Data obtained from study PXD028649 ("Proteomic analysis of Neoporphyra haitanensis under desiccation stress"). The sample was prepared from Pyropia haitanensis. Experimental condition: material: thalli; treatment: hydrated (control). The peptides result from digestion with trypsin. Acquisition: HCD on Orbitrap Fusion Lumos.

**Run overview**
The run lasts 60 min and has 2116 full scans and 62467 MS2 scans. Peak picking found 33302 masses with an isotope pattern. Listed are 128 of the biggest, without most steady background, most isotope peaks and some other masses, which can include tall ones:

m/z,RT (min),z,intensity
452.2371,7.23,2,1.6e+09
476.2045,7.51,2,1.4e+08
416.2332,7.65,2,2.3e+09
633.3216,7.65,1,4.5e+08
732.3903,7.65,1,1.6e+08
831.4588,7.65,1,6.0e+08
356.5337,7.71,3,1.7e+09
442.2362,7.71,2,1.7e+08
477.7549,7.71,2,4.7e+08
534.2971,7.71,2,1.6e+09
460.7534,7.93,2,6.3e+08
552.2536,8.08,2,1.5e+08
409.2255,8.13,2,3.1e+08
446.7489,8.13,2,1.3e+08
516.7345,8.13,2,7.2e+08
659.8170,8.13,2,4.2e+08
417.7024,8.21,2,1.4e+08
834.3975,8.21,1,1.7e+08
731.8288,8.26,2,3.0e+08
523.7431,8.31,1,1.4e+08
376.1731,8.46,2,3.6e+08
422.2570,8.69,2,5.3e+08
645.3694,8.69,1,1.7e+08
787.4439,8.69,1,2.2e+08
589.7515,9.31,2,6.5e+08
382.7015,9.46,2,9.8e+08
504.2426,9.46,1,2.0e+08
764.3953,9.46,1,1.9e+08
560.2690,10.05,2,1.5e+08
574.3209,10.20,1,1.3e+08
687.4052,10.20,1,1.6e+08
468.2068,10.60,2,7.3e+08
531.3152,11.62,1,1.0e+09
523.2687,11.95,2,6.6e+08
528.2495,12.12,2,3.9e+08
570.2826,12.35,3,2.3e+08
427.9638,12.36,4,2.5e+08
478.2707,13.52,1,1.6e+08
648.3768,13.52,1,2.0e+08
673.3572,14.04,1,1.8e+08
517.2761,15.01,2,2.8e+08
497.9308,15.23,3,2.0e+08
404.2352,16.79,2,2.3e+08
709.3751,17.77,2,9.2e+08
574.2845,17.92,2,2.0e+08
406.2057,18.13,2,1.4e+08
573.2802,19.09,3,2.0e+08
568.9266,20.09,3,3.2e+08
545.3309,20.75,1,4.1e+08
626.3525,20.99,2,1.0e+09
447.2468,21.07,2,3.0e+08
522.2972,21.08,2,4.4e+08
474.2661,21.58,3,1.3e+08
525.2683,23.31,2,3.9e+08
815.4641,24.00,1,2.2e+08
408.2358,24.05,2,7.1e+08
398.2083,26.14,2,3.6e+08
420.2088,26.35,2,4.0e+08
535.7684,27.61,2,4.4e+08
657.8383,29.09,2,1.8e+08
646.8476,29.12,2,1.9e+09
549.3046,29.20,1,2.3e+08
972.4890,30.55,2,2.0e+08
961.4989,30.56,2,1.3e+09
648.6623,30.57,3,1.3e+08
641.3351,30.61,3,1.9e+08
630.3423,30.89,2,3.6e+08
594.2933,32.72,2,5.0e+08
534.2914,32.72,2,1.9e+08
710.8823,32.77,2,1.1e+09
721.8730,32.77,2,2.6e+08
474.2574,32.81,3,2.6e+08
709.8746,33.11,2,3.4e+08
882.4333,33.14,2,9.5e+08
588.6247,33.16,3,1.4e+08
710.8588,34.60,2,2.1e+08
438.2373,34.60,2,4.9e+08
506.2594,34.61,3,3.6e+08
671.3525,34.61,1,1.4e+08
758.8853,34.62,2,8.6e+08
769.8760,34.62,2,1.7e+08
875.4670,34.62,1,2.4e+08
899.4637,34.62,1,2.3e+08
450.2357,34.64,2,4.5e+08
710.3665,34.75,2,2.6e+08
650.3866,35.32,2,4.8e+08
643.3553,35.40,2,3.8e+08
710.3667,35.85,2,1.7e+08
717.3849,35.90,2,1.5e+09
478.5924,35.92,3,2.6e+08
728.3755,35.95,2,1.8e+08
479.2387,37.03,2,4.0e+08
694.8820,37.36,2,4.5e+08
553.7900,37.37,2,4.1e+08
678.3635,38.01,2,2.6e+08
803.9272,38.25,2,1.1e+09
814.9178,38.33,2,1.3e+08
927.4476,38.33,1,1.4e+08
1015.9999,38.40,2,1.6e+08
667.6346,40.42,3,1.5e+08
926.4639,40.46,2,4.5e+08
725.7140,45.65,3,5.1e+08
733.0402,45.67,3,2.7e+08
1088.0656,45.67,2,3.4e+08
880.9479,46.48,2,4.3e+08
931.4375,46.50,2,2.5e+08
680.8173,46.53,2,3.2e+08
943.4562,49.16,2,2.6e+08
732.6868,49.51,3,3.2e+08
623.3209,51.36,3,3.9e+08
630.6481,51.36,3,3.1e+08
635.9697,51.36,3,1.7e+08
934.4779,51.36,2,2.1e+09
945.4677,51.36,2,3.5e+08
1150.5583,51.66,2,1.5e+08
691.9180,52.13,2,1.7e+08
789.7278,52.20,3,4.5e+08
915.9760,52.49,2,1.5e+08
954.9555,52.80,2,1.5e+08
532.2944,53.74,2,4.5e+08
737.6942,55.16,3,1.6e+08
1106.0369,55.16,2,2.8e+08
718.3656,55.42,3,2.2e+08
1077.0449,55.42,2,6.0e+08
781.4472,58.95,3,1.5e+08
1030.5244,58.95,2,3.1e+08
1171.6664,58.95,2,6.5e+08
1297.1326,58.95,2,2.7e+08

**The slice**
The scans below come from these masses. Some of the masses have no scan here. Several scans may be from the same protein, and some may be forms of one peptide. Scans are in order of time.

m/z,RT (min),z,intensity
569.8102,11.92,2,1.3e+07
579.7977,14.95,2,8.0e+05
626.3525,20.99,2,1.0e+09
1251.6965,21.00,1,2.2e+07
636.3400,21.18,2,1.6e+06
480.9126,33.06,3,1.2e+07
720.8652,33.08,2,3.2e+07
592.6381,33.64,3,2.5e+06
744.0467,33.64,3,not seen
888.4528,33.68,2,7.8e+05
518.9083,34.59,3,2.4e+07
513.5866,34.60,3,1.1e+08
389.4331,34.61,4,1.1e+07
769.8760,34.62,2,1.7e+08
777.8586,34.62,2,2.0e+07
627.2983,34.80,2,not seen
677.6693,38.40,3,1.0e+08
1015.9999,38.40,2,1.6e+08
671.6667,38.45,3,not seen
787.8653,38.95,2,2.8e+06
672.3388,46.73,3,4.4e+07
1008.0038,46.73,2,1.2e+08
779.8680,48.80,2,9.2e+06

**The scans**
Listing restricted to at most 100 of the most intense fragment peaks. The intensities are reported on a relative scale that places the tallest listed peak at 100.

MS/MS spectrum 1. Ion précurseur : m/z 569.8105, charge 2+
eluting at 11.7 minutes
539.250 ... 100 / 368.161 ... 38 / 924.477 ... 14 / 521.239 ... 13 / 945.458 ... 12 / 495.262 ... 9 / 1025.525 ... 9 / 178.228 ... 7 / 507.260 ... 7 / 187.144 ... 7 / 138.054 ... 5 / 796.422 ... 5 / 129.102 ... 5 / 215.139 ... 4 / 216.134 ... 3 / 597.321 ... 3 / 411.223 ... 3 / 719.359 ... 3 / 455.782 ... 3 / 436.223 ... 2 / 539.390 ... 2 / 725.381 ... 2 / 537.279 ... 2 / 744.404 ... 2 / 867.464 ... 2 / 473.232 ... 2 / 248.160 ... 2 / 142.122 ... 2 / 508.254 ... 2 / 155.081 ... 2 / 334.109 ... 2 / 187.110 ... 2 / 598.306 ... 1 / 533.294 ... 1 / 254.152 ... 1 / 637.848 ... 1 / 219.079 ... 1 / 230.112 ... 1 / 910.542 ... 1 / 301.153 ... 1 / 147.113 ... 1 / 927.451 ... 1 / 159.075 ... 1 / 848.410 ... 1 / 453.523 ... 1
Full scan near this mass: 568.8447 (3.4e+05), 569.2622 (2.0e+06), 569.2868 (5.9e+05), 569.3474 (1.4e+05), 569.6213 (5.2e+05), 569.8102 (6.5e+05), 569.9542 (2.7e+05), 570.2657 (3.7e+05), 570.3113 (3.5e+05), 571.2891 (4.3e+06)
Fragment assignments: 147.113 is y1 | 248.160 is y2 | 411.223 is y3 | 597.321 is y5 | 725.381 is y6 | 796.422 is y7 | 867.464 is y8 | 924.477 is y9 | 1025.525 is y10 | 215.139 is b2 | 129.102 is y1-18 | 254.152 is b3-18 | 187.144 is a2
Candidates, best first: {"ITGAAQSVYTK": "99%"}

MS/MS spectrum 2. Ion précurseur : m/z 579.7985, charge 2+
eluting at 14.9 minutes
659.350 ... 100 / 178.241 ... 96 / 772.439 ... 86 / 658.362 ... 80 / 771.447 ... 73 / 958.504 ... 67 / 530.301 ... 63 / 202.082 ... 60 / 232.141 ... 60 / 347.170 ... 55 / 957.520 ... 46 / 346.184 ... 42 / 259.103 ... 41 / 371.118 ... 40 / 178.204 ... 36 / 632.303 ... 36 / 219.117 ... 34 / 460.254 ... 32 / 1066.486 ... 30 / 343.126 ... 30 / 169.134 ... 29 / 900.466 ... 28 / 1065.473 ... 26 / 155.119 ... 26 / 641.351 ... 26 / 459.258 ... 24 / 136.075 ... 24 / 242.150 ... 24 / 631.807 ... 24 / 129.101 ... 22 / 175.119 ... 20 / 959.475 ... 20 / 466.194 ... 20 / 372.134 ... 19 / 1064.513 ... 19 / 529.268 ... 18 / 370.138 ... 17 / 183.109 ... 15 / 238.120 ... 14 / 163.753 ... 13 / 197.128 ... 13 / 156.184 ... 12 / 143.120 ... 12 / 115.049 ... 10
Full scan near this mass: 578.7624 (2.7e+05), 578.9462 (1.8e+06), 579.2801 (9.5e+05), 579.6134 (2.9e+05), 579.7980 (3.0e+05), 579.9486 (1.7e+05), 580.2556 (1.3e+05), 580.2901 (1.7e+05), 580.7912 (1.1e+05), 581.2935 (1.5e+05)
Fragment assignments: 175.119 is y1 | 232.141 is y2 | 346.184 is y3 | 530.301 is y5 | 658.362 is y6 | 771.447 is y7 | 957.520 is y9 | 202.082 is b2 | 259.103 is b3 | 370.138 is b4-18 | 371.118 is b4-17
Candidates, best first: {"SNGELQAINGR": "99%"}

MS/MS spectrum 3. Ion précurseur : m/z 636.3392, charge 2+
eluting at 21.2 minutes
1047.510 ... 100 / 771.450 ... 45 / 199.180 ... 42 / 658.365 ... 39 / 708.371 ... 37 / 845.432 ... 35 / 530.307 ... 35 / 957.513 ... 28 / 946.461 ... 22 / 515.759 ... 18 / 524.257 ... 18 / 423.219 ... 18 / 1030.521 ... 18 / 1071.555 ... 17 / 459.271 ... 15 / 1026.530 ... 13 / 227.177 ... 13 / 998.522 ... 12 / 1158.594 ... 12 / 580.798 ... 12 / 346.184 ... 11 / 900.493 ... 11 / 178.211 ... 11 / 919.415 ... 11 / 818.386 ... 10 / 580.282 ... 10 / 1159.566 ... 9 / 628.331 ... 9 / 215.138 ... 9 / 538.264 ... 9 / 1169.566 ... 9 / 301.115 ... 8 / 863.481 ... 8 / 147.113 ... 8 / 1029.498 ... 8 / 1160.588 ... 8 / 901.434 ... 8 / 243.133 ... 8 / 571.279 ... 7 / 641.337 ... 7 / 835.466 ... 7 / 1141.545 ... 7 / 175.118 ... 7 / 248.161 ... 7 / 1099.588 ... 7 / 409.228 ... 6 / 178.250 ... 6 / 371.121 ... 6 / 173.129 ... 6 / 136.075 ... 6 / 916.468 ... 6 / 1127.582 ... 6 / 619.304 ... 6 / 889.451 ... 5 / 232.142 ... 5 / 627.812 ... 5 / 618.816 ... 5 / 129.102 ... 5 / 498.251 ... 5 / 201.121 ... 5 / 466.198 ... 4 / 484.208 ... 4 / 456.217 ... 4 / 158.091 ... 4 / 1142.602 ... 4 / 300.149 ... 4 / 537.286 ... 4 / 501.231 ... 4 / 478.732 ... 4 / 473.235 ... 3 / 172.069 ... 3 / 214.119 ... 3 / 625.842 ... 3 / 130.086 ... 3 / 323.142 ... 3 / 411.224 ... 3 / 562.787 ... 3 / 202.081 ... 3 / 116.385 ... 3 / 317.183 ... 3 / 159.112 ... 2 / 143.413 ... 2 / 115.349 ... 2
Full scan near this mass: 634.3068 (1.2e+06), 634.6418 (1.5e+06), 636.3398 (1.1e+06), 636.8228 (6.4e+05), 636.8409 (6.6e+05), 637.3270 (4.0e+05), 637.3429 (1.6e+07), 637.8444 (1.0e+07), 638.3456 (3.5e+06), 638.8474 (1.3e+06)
Against scan 2, this peptide measures about 113.08 Da heavier. Shared peaks include that scan's y1, y2, y3, y5, y6, y7 and y9.
Fragment assignments: 175.118 is y1 | 232.142 is y2 | 346.184 is y3 | 459.271 is y4 | 530.307 is y5 | 658.365 is y6 | 771.450 is y7 | 900.493 is y8 | 957.513 is y9 | 1071.555 is y10 | 1158.594 is y11 | 201.121 is b2 | 501.231 is b5 | 158.091 is y1-17 | 641.337 is y6-17 | 571.279 is y11-17^2+ | 484.208 is b5-17 | 173.129 is a2 | 473.235 is a5 | 301.115 is internal-NGE
Candidates, best first: {"LSNGELQAINGR": "99%"}

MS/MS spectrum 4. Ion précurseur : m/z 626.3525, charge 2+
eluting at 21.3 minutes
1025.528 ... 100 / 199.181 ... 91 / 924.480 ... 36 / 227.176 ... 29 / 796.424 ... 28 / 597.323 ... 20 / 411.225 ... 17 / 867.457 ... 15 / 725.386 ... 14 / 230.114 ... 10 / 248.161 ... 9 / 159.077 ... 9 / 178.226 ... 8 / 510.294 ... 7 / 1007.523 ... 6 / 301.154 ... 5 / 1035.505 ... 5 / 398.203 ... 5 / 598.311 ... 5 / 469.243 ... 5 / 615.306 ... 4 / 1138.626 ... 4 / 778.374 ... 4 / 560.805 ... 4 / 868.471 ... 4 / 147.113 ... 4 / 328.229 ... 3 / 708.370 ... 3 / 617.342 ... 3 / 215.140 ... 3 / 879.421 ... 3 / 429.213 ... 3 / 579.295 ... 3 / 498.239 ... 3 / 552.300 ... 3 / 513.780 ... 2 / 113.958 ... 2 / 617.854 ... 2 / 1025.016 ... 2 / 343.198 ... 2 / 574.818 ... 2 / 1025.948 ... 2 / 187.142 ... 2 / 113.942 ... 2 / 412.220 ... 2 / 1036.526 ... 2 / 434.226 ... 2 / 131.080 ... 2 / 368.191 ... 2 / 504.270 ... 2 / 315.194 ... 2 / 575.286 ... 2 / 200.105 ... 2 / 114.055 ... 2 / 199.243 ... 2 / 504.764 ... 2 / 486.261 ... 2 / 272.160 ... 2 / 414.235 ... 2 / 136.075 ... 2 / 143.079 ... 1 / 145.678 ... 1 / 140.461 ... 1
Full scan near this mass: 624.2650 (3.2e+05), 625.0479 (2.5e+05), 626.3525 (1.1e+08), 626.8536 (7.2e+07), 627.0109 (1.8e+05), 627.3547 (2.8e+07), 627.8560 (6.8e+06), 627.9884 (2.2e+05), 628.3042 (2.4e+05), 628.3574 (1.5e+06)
Against scan 1, the neutral mass is about 113.08 Da heavier. Recurring here: scan 1's y2, y3, y5, y6, y7, y8, y9 and y10. Moved by the same mass: scan 1's b2 to 328.229 (b3 here).
Fragment assignments: 147.113 is y1 | 248.161 is y2 | 411.225 is y3 | 510.294 is y4 | 597.323 is y5 | 725.386 is y6 | 796.424 is y7 | 867.457 is y8 | 924.480 is y9 | 1025.528 is y10 | 1138.626 is y11 | 227.176 is b2 | 328.229 is b3 | 1007.523 is y10-18 | 504.270 is y10-18^2+ | 560.805 is y11-18^2+ | 199.181 is a2 | 617.342 is precursor-18^2+ | 131.080 is internal-TG-28 | 159.077 is internal-TG | 200.105 is internal-AQ | 215.140 is internal-IT | 230.114 is internal-TGA | 272.160 is internal-ITG | 301.154 is internal-TGAA | 343.198 is internal-ITGA | 136.075 is Imm-Y
Candidates, best first: {"LITGAAQSVYTK": "99%"}

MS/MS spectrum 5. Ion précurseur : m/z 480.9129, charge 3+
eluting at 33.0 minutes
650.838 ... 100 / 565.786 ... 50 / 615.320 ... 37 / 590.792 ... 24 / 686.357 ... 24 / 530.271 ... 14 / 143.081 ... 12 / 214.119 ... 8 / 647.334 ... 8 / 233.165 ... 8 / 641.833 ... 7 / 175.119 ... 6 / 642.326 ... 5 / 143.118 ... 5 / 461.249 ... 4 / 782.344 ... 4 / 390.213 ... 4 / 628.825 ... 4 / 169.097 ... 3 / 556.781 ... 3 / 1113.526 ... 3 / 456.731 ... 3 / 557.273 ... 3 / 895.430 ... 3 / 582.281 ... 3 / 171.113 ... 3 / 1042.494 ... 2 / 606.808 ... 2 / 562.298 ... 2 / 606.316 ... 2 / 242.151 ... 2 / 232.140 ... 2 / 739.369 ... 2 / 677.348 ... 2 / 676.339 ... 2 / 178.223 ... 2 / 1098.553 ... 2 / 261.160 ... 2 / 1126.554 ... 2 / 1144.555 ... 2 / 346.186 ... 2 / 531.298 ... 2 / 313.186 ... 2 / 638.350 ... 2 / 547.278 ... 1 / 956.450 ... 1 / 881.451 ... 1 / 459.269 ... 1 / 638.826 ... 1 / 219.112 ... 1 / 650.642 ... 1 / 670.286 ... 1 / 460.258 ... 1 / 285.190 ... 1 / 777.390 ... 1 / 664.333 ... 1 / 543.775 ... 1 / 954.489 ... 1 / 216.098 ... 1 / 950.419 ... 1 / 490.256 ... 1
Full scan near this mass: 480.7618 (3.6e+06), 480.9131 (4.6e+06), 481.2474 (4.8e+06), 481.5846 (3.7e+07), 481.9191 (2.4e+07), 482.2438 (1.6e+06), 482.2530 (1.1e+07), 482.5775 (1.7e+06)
Relative to scan 3, this peptide measures about 169.05 Da heavier. Shared peaks include scan 3's y1, y2, y3 and y4. Moved by the same mass: that scan's b5 to 670.286 (b6 here).
Fragment assignments: 175.119 is y1 | 232.140 is y2 | 346.186 is y3 | 459.269 is y4 | 490.256 is y9^2+ | 547.278 is y10^2+ | 590.792 is y11^2+ | 647.334 is y12^2+ | 261.160 is b2 | 670.286 is b6 | 582.281 is y11-17^2+ | 638.826 is y12-17^2+ | 233.165 is a2
Candidates, best first: {"FLSNGELQAINGR, carrying a sodium ion in place of a proton (+21.982 Da) at an undetermined site": "90%"}

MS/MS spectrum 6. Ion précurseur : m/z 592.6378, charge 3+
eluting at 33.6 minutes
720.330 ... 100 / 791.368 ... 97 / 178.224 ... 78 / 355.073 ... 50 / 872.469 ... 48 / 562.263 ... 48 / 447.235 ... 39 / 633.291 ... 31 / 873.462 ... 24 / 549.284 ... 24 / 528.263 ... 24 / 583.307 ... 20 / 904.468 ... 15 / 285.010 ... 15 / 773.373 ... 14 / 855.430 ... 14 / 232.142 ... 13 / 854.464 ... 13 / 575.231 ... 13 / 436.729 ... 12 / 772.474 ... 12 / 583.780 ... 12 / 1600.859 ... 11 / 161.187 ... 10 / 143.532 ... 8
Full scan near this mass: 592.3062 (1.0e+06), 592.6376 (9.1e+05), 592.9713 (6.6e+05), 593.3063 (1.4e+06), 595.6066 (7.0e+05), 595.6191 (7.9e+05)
Fragment assignments: 232.142 is y2 | 447.235 is y4 | 562.263 is y5 | 633.291 is y6 | 720.330 is y7 | 791.368 is y8 | 904.468 is y9 | 872.469 is b8 | 436.729 is b8^2+ | 854.464 is b8-18 | 855.430 is b8-17
Candidates, best first: {"MKTPITEAIASADSQGR": "90%"}

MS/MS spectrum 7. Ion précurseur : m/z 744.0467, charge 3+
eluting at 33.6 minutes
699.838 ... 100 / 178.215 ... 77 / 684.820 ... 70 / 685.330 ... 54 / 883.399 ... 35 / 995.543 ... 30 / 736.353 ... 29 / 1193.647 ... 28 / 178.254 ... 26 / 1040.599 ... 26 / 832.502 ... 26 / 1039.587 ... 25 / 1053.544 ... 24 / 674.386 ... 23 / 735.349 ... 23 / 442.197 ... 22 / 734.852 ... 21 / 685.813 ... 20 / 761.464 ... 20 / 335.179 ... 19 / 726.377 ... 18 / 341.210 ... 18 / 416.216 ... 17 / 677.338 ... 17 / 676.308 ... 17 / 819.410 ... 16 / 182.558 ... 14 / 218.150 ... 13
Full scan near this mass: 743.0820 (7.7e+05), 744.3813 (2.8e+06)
Fragment assignments: 218.150 is y2 | 761.464 is y8 | 832.502 is y9 | 995.543 is y10 | 1193.647 is y12 | 736.353 is b6 | 883.399 is b7
Candidates, best first: {"FPYVTQM(+15.99)PGPTYASSAIGKAK": "90%"}

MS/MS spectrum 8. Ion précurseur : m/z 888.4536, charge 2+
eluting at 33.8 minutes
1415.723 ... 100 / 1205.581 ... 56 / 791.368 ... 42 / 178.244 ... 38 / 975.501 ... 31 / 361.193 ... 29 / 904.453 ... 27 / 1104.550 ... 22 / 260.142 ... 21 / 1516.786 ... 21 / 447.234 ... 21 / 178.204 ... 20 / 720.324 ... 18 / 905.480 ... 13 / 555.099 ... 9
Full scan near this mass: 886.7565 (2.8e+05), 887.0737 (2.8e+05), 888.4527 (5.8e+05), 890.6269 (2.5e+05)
Same neutral mass as scan 6, in a different charge state and at about the same time. Shared peaks include scan 6's y4, y8 and y9.
Fragment assignments: 447.234 is y4 | 791.368 is y8 | 904.453 is y9 | 975.501 is y10 | 1205.581 is y12 | 1415.723 is y14 | 260.142 is b2 | 361.193 is b3
Candidates, best first: {"MKTPITEAIASADSQGR": "99%"}

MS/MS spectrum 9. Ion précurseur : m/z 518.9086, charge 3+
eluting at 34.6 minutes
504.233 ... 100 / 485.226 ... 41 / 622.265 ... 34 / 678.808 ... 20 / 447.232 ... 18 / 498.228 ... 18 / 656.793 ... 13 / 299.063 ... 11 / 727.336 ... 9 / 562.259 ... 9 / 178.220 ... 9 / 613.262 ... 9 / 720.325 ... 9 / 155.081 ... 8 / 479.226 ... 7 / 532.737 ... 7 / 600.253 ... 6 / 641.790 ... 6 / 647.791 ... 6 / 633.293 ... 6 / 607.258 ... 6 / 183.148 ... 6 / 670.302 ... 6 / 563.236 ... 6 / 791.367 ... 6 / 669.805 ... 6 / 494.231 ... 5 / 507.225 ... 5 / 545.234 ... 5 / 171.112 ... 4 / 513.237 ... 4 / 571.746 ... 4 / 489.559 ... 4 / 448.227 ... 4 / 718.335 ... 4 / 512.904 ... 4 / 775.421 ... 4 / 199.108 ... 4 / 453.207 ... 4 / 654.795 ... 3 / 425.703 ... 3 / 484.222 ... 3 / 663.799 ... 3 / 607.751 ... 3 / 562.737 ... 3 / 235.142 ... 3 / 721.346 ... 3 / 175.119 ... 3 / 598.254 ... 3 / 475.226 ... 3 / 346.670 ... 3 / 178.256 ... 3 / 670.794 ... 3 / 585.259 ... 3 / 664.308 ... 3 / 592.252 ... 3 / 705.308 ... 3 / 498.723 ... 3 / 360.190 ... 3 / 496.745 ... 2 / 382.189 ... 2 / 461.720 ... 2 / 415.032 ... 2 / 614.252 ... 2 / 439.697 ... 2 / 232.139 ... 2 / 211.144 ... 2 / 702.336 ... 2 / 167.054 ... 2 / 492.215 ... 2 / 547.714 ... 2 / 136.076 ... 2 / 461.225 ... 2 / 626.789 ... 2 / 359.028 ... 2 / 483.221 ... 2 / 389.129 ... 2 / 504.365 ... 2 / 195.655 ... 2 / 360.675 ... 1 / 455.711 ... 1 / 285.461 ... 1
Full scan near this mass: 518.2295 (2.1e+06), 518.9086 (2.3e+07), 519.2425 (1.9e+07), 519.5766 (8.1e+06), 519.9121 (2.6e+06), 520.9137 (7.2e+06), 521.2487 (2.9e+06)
Compared with scan 6, the neutral mass is about 221.19 Da lighter. The peaks in common include scan 6's y2, y4, y5, y6, y7 and y8.
Fragment assignments: 175.119 is y1 | 232.139 is y2 | 447.232 is y4 | 562.259 is y5 | 633.293 is y6 | 720.325 is y7 | 791.367 is y8 | 571.746 is y11^2+ | 622.265 is y12^2+ | 678.808 is y13^2+ | 727.336 is y14^2+ | 485.226 is y14^3+ | 199.108 is b2 | 545.234 is y5-17 | 562.737 is y11-18^2+ | 613.262 is y12-18^2+ | 669.805 is y13-18^2+ | 670.302 is y13-17^2+ | 718.335 is y14-18^2+ | 171.112 is a2 | 512.904 is precursor-18^3+ | 513.237 is precursor-17^3+
Candidates, best first: {"TPITEAIASADSQGR plus a calcium ion in place of two protons (+37.947 Da), site not determined": "90%"}

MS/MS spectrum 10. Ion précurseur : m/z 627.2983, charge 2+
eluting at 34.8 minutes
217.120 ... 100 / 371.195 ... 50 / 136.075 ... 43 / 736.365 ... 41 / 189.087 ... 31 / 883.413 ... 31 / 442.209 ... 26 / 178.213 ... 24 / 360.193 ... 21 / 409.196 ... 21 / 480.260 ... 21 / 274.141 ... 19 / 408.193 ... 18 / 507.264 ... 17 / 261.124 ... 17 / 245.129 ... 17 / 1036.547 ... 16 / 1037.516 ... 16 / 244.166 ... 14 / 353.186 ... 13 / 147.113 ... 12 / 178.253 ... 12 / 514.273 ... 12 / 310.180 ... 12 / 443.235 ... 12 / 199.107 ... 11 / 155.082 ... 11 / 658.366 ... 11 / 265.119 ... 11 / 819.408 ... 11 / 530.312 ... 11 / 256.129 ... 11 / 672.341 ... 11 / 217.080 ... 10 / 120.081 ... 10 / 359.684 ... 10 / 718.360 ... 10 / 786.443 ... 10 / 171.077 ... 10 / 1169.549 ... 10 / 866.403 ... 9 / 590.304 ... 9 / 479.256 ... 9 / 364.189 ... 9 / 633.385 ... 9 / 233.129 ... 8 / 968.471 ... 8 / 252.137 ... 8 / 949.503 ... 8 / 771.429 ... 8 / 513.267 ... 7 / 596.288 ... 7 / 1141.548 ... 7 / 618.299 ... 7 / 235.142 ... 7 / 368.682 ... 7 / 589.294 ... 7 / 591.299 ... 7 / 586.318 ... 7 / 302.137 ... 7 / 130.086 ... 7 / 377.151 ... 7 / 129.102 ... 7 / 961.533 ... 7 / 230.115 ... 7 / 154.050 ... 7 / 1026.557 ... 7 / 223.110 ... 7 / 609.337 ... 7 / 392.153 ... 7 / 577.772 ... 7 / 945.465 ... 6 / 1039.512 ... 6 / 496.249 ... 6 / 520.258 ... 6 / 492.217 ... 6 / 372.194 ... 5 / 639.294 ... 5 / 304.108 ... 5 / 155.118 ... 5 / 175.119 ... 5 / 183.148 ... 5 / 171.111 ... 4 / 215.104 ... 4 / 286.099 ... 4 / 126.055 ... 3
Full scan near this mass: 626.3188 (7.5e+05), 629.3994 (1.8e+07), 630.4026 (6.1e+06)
Fragment assignments: 217.120 is y2 | 274.141 is y3 | 371.195 is y4 | 245.129 is b2 | 408.193 is b3 | 507.264 is b4 | 736.365 is b6 | 883.413 is b7 | 199.107 is y2-18 | 256.129 is y3-18 | 353.186 is y4-18 | 590.304 is b5-18 | 718.360 is b6-18 | 819.408 is b7-64 | 618.299 is precursor-18^2+ | 252.137 is internal-PGP | 360.193 is internal-PYV | 364.189 is internal-YVT | 377.151 is internal-TQM(+15.99) | 120.081 is Imm-F | 136.075 is Imm-Y
Candidates, best first: {"FPYVTQM(+15.99)PGPT": "99%"}

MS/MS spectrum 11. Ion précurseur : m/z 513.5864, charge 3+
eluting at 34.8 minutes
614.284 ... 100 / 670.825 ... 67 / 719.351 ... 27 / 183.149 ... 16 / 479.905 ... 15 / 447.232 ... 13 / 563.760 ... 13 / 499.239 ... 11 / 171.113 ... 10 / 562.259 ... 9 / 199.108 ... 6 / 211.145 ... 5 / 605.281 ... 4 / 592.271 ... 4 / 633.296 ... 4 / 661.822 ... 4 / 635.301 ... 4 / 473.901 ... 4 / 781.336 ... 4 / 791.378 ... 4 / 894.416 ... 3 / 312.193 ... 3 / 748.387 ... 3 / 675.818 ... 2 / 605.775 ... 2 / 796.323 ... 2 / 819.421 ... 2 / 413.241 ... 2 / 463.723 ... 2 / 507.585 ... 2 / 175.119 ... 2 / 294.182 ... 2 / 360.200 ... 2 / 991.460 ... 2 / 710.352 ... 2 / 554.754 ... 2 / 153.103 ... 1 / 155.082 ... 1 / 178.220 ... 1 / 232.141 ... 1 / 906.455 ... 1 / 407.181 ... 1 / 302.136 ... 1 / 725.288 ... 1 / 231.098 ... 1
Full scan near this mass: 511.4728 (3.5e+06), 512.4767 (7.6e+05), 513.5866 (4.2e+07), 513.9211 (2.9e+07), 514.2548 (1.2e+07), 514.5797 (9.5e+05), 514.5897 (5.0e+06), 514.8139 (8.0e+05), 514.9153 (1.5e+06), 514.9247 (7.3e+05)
Compared with scan 9, this peptide measures about 15.97 Da lighter. Recurring here: scan 9's b2, y1, y2, y4, y5 and y6. Moved by the same mass, divided by the ion's charge: scan 9's y11^2+ to 563.760, y12^2+ to 614.284, y13^2+ to 670.825, y14^2+ to 719.351, y14^3+ to 479.905.
Fragment assignments: 175.119 is y1 | 232.141 is y2 | 360.200 is y3 | 447.232 is y4 | 562.259 is y5 | 633.296 is y6 | 563.760 is y11^2+ | 614.284 is y12^2+ | 670.825 is y13^2+ | 719.351 is y14^2+ | 479.905 is y14^3+ | 199.108 is b2 | 312.193 is b3 | 413.241 is b4 | 635.301 is b6 | 748.387 is b7 | 819.421 is b8 | 906.455 is b9 | 554.754 is y11-18^2+ | 605.281 is y12-18^2+ | 605.775 is y12-17^2+ | 661.822 is y13-18^2+ | 710.352 is y14-18^2+ | 294.182 is b3-18 | 171.113 is a2 | 507.585 is precursor-18^3+ | 183.149 is internal-PI-28 | 211.145 is internal-PI
Candidates, best first: {"TPITEAIASADSQGR plus a sodium ion in place of a proton (+21.982 Da), site not determined": "90%"}

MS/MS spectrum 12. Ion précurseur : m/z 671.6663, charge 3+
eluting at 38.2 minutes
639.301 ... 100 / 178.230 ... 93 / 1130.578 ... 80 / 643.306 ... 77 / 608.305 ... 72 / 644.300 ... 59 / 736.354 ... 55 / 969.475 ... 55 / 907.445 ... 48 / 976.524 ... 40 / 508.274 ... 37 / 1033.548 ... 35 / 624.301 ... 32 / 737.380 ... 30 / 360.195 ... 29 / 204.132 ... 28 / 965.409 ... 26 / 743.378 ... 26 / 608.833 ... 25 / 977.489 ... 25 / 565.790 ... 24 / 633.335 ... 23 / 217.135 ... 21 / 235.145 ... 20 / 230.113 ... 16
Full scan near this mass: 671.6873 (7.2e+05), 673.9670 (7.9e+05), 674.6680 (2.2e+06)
Fragment assignments: 204.132 is y2 | 976.524 is y10 | 1033.548 is y11 | 1130.578 is y12 | 565.790 is y12^2+ | 639.301 is y13^2+ | 608.305 is b5 | 736.354 is b6 | 217.135 is a2 | 230.113 is internal-TQ
Candidates, best first: {"FPYVTQM(+15.99)PGPT(-18.01)YASSAIGK": "15%", "FPYVTQM(+15.99)PGPTYASS(-18.01)AIGK": "10%", "FPYVTQM(+15.99)PGPTYAS(-18.01)SAIGK": "10%", "something unlisted": "65%"}
Too few site-determining ions to place the modification firmly.

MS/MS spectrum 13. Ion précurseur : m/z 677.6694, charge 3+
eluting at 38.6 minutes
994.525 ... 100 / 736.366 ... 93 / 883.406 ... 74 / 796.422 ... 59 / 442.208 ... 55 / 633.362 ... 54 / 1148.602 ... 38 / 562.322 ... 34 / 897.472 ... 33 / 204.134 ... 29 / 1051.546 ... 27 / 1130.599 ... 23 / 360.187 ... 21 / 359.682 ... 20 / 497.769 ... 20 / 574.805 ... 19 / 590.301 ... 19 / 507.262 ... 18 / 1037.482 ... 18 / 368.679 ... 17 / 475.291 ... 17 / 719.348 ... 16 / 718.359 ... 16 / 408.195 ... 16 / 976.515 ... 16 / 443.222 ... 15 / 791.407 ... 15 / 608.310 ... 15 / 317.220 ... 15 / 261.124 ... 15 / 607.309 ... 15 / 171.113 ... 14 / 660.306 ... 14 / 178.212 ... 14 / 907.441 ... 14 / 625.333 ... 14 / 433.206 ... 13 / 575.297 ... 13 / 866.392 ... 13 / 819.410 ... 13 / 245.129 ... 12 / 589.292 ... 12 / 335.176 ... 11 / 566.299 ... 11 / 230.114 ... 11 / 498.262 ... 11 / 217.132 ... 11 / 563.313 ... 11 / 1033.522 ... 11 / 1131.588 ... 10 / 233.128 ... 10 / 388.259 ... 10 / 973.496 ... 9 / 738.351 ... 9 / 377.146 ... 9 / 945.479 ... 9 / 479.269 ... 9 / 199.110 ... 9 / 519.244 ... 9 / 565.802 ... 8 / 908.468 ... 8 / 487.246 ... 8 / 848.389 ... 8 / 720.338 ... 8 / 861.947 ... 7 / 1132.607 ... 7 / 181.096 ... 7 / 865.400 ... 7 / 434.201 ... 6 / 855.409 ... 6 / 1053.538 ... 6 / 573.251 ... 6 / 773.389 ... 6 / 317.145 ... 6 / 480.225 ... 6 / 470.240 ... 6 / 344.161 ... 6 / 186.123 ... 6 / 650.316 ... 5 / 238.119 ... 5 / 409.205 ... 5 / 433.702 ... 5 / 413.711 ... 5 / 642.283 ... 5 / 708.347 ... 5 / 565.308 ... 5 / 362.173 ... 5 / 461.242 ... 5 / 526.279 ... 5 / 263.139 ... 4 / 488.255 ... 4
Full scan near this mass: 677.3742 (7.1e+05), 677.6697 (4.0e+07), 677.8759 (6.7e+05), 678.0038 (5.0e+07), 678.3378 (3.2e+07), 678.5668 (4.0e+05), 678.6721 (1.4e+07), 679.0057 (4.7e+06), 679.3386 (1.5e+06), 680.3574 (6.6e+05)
Relative to scan 7, this peptide measures about 199.13 Da lighter. Recurring here: scan 7's b6 and b7. Shifted by that mass: that scan's y8 to 562.322 (y6 here), y9 to 633.362 (y7 here), y10 to 796.422 (y8 here), y12 to 994.525 (y10 here).
Fragment assignments: 204.134 is y2 | 317.220 is y3 | 388.259 is y4 | 475.291 is y5 | 562.322 is y6 | 633.362 is y7 | 796.422 is y8 | 897.472 is y9 | 994.525 is y10 | 497.769 is y10^2+ | 1051.546 is y11 | 526.279 is y11^2+ | 1148.602 is y12 | 574.805 is y12^2+ | 245.129 is b2 | 408.195 is b3 | 507.262 is b4 | 608.310 is b5 | 736.366 is b6 | 883.406 is b7 | 1037.482 is b9 | 186.123 is y2-18 | 976.515 is y10-18 | 1130.599 is y12-18 | 565.802 is y12-18^2+ | 590.301 is b5-18 | 718.359 is b6-18 | 719.348 is b6-17 | 819.410 is b7-64 | 865.400 is b7-18 | 217.132 is a2 | 479.269 is a4 | 855.409 is a7 | 171.113 is internal-IG | 181.096 is internal-PT-18 | 199.110 is internal-PT | 230.114 is internal-TQ | 233.128 is internal-PY-28 | 261.124 is internal-PY | 263.139 is internal-YV | 317.145 is internal-ASSA | 344.161 is internal-PTY-18 | 362.173 is internal-PTY | 461.242 is internal-PYVT
Candidates, best first: {"FPYVTQM(+15.99)PGPTYASSAIGK": "90%", "PFYVTQM(+15.99)PGPTYASSAIGK": "10%"}
Two adjacent residues could be the other way round.

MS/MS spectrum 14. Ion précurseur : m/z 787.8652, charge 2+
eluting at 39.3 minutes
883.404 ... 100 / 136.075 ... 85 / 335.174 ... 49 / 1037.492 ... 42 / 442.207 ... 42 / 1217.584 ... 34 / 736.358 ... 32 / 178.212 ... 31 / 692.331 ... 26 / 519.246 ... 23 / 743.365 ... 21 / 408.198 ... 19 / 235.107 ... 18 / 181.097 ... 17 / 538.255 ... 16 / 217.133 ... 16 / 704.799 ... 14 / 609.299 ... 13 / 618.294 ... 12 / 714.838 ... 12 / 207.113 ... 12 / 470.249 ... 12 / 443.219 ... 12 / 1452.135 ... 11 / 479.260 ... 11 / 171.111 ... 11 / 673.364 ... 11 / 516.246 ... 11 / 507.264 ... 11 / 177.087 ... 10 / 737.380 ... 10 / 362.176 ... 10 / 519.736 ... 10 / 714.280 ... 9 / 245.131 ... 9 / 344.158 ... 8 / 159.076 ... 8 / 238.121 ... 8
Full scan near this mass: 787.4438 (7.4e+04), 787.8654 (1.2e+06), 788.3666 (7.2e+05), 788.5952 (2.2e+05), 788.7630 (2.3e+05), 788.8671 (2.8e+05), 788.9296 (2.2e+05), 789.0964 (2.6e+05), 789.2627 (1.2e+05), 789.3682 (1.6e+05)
Relative to scan 10, the neutral mass is about 321.13 Da heavier. The peaks in common include scan 10's b2, b3, b4, b6 and b7. Moved by the same mass: that scan's y2 to 538.255 (y5 here), y4 to 692.331 (y7 here).
Fragment assignments: 177.087 is y2 | 538.255 is y5 | 692.331 is y7 | 245.131 is b2 | 408.198 is b3 | 507.264 is b4 | 736.358 is b6 | 883.404 is b7 | 1037.492 is b9 | 159.076 is y2-18 | 1217.584 is b11-18 | 217.133 is a2 | 362.176 is internal-PTY | 516.246 is internal-PGPTY | 136.075 is Imm-Y
Candidates, best first: {"FPYVTQM(+15.99)PGPTYAS": "98%"}

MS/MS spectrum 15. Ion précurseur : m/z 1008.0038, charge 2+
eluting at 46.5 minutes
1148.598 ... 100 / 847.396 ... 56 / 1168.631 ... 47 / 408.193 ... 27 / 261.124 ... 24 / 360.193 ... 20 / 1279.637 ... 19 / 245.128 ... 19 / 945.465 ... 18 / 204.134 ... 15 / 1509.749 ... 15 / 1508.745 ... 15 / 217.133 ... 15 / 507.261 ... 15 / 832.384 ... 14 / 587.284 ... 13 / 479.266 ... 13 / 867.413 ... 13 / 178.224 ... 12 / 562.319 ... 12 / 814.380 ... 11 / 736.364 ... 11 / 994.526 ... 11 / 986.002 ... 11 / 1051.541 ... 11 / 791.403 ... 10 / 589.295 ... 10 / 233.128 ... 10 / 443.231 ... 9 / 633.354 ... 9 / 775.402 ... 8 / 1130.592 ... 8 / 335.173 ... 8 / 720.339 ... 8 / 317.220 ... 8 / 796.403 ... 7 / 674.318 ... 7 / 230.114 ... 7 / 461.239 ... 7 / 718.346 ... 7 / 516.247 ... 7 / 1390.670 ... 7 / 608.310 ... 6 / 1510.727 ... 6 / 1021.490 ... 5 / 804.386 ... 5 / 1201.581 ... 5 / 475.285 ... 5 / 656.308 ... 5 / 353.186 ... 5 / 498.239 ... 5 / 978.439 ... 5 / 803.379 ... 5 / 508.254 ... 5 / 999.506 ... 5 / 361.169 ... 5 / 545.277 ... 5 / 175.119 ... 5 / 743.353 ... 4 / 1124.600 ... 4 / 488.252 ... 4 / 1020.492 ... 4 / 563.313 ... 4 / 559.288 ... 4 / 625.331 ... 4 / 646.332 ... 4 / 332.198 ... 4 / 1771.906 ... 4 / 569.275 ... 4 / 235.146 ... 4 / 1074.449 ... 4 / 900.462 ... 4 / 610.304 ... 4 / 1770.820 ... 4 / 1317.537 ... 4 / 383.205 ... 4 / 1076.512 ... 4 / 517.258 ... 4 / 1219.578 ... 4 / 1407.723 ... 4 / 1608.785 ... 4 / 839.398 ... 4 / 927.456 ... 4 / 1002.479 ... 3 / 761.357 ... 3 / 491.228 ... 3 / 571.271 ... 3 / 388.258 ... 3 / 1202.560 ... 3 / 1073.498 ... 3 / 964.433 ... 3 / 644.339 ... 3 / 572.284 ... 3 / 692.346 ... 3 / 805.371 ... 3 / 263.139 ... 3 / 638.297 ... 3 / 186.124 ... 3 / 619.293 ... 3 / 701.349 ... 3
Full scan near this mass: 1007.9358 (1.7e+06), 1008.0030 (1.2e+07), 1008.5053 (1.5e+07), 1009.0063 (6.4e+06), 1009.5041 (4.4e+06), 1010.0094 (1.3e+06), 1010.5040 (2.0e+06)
Relative to scan 13, this peptide measures about 15.99 Da lighter. The peaks in common include that scan's y3, y4, y5, y6, y7, y10, y11 and y12. Shifted by that mass: scan 13's b7 to 867.413, b9 to 1021.490.
Fragment assignments: 204.134 is y2 | 317.220 is y3 | 388.258 is y4 | 475.285 is y5 | 562.319 is y6 | 633.354 is y7 | 994.526 is y10 | 1051.541 is y11 | 1148.598 is y12 | 1279.637 is y13 | 1508.745 is y15 | 245.128 is b2 | 408.193 is b3 | 507.261 is b4 | 608.310 is b5 | 736.364 is b6 | 867.413 is b7 | 1021.490 is b9 | 1219.578 is b11 | 186.124 is y2-18 | 1130.592 is y12-18 | 1390.670 is y14-17 | 718.346 is b6-18 | 1201.581 is b11-18 | 1202.560 is b11-17 | 217.133 is a2 | 479.266 is a4 | 999.506 is precursor-17^2+ | 353.186 is internal-PGPT | 360.193 is internal-PYV | 461.239 is internal-PYVT | 516.247 is internal-PGPTY | 587.284 is internal-PGPTYA | 720.339 is internal-PYVTQM | 1509.749 is y15 13C
Candidates, best first: {"FPYVTQMPGPTYASSAIGK": "99%"}

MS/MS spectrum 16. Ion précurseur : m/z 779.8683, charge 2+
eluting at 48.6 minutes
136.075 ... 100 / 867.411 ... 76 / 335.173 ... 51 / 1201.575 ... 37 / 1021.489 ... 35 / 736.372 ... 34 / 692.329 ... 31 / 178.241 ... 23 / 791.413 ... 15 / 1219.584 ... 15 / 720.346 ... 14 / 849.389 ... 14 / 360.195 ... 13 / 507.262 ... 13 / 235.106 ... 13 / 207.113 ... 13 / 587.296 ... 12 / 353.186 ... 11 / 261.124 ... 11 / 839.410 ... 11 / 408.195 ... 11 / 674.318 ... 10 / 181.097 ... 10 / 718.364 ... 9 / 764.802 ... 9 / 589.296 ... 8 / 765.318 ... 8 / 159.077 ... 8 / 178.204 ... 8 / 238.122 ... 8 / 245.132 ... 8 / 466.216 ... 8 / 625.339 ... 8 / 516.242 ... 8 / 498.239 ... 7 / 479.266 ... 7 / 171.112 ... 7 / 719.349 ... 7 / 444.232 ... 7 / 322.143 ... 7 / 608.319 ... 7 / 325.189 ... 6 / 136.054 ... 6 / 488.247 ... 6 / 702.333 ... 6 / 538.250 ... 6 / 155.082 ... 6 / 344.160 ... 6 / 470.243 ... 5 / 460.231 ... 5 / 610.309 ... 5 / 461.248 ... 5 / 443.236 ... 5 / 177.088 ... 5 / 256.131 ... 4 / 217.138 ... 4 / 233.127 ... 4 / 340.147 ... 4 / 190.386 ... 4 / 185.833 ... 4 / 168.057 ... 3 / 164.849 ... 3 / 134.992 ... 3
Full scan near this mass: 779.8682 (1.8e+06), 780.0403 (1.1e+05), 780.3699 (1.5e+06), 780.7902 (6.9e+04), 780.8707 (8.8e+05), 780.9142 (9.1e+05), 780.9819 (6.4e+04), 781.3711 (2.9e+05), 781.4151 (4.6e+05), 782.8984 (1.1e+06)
Against scan 14, this peptide measures about 15.99 Da lighter. The peaks in common include scan 14's b2, b3, b4, b6, y2, y5 and y7. Moved by the same mass: that scan's b7 to 867.411, b9 to 1021.489.
Fragment assignments: 177.088 is y2 | 340.147 is y3 | 538.250 is y5 | 692.329 is y7 | 245.132 is b2 | 408.195 is b3 | 507.262 is b4 | 608.319 is b5 | 736.372 is b6 | 867.411 is b7 | 1021.489 is b9 | 1219.584 is b11 | 159.077 is y2-18 | 322.143 is y3-18 | 674.318 is y7-18 | 718.364 is b6-18 | 719.349 is b6-17 | 849.389 is b7-18 | 1201.575 is b11-18 | 217.138 is a2 | 479.266 is a4 | 155.082 is internal-PG | 238.122 is internal-GPT-18 | 256.131 is internal-GPT | 261.124 is internal-PY | 353.186 is internal-PGPT | 360.195 is internal-PYV | 720.346 is internal-PYVTQM | 136.075 is Imm-Y
Candidates, best first: {"FPYVTQMPGPTYAS": "99%"}

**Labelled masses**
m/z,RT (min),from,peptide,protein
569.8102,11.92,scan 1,ITGAAQSVYTK,cpcA
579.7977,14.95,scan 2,SNGELQAINGR,cpcA
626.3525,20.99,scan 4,LITGAAQSVYTK,cpcA
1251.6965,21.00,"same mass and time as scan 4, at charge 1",LITGAAQSVYTK,cpcA
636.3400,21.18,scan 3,LSNGELQAINGR,cpcA
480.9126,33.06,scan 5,FLSNGELQAINGR with a sodium ion in place of a proton (+21.982 Da); the site is not settled,cpcA
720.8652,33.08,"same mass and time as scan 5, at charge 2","FLSNGELQAINGR plus a sodium ion in place of a proton (+21.982 Da), site not determined",cpcA
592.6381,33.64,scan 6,MKTPITEAIASADSQGR,cpcA
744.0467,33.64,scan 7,FPYVTQM(+15.99)PGPTYASSAIGKAK,cpcA
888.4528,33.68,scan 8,MKTPITEAIASADSQGR,cpcA
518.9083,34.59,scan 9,"TPITEAIASADSQGR and a calcium ion in place of two protons (+37.947 Da), position not fixed by the fragments",cpcA
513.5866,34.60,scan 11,TPITEAIASADSQGR + a sodium ion in place of a proton (+21.982 Da) (site open),cpcA
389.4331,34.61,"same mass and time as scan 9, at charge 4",TPITEAIASADSQGR with a calcium ion in place of two protons (+37.947 Da); the site is not settled,cpcA
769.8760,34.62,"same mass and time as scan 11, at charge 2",TPITEAIASADSQGR with a sodium ion in place of a proton (+21.982 Da); the site is not settled,cpcA
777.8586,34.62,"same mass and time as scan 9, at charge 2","TPITEAIASADSQGR, carrying a calcium ion in place of two protons (+37.947 Da) at an undetermined site",cpcA
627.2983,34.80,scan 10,FPYVTQM(+15.99)PGPT,cpcA
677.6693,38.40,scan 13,FPYVTQM(+15.99)PGPTYASSAIGK,cpcA
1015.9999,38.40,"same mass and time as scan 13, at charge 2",FPYVTQM(+15.99)PGPTYASSAIGK,cpcA
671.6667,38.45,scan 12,FPYVTQM(+15.99)PGPT(-18.01)YASSAIGK (only a guess),"cpcA, if the peptide is right"
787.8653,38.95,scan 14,FPYVTQM(+15.99)PGPTYAS,cpcA
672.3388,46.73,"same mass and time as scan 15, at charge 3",FPYVTQMPGPTYASSAIGK,cpcA
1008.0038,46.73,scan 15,FPYVTQMPGPTYASSAIGK,cpcA
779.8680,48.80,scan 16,FPYVTQMPGPTYAS,cpcA

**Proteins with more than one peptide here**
- Scans 1, 2, 3, 4, 5, 6, 7, 8, 9, 10, 11, 13, 14, 15 and 16: 11 peptides of C-phycocyanin alpha chain (cpcA, Q1XDA9, Pyropia yezoensis). These scans cover residues 1-30 and 51-83 of its 162 residues. Scan 12 may belong here too.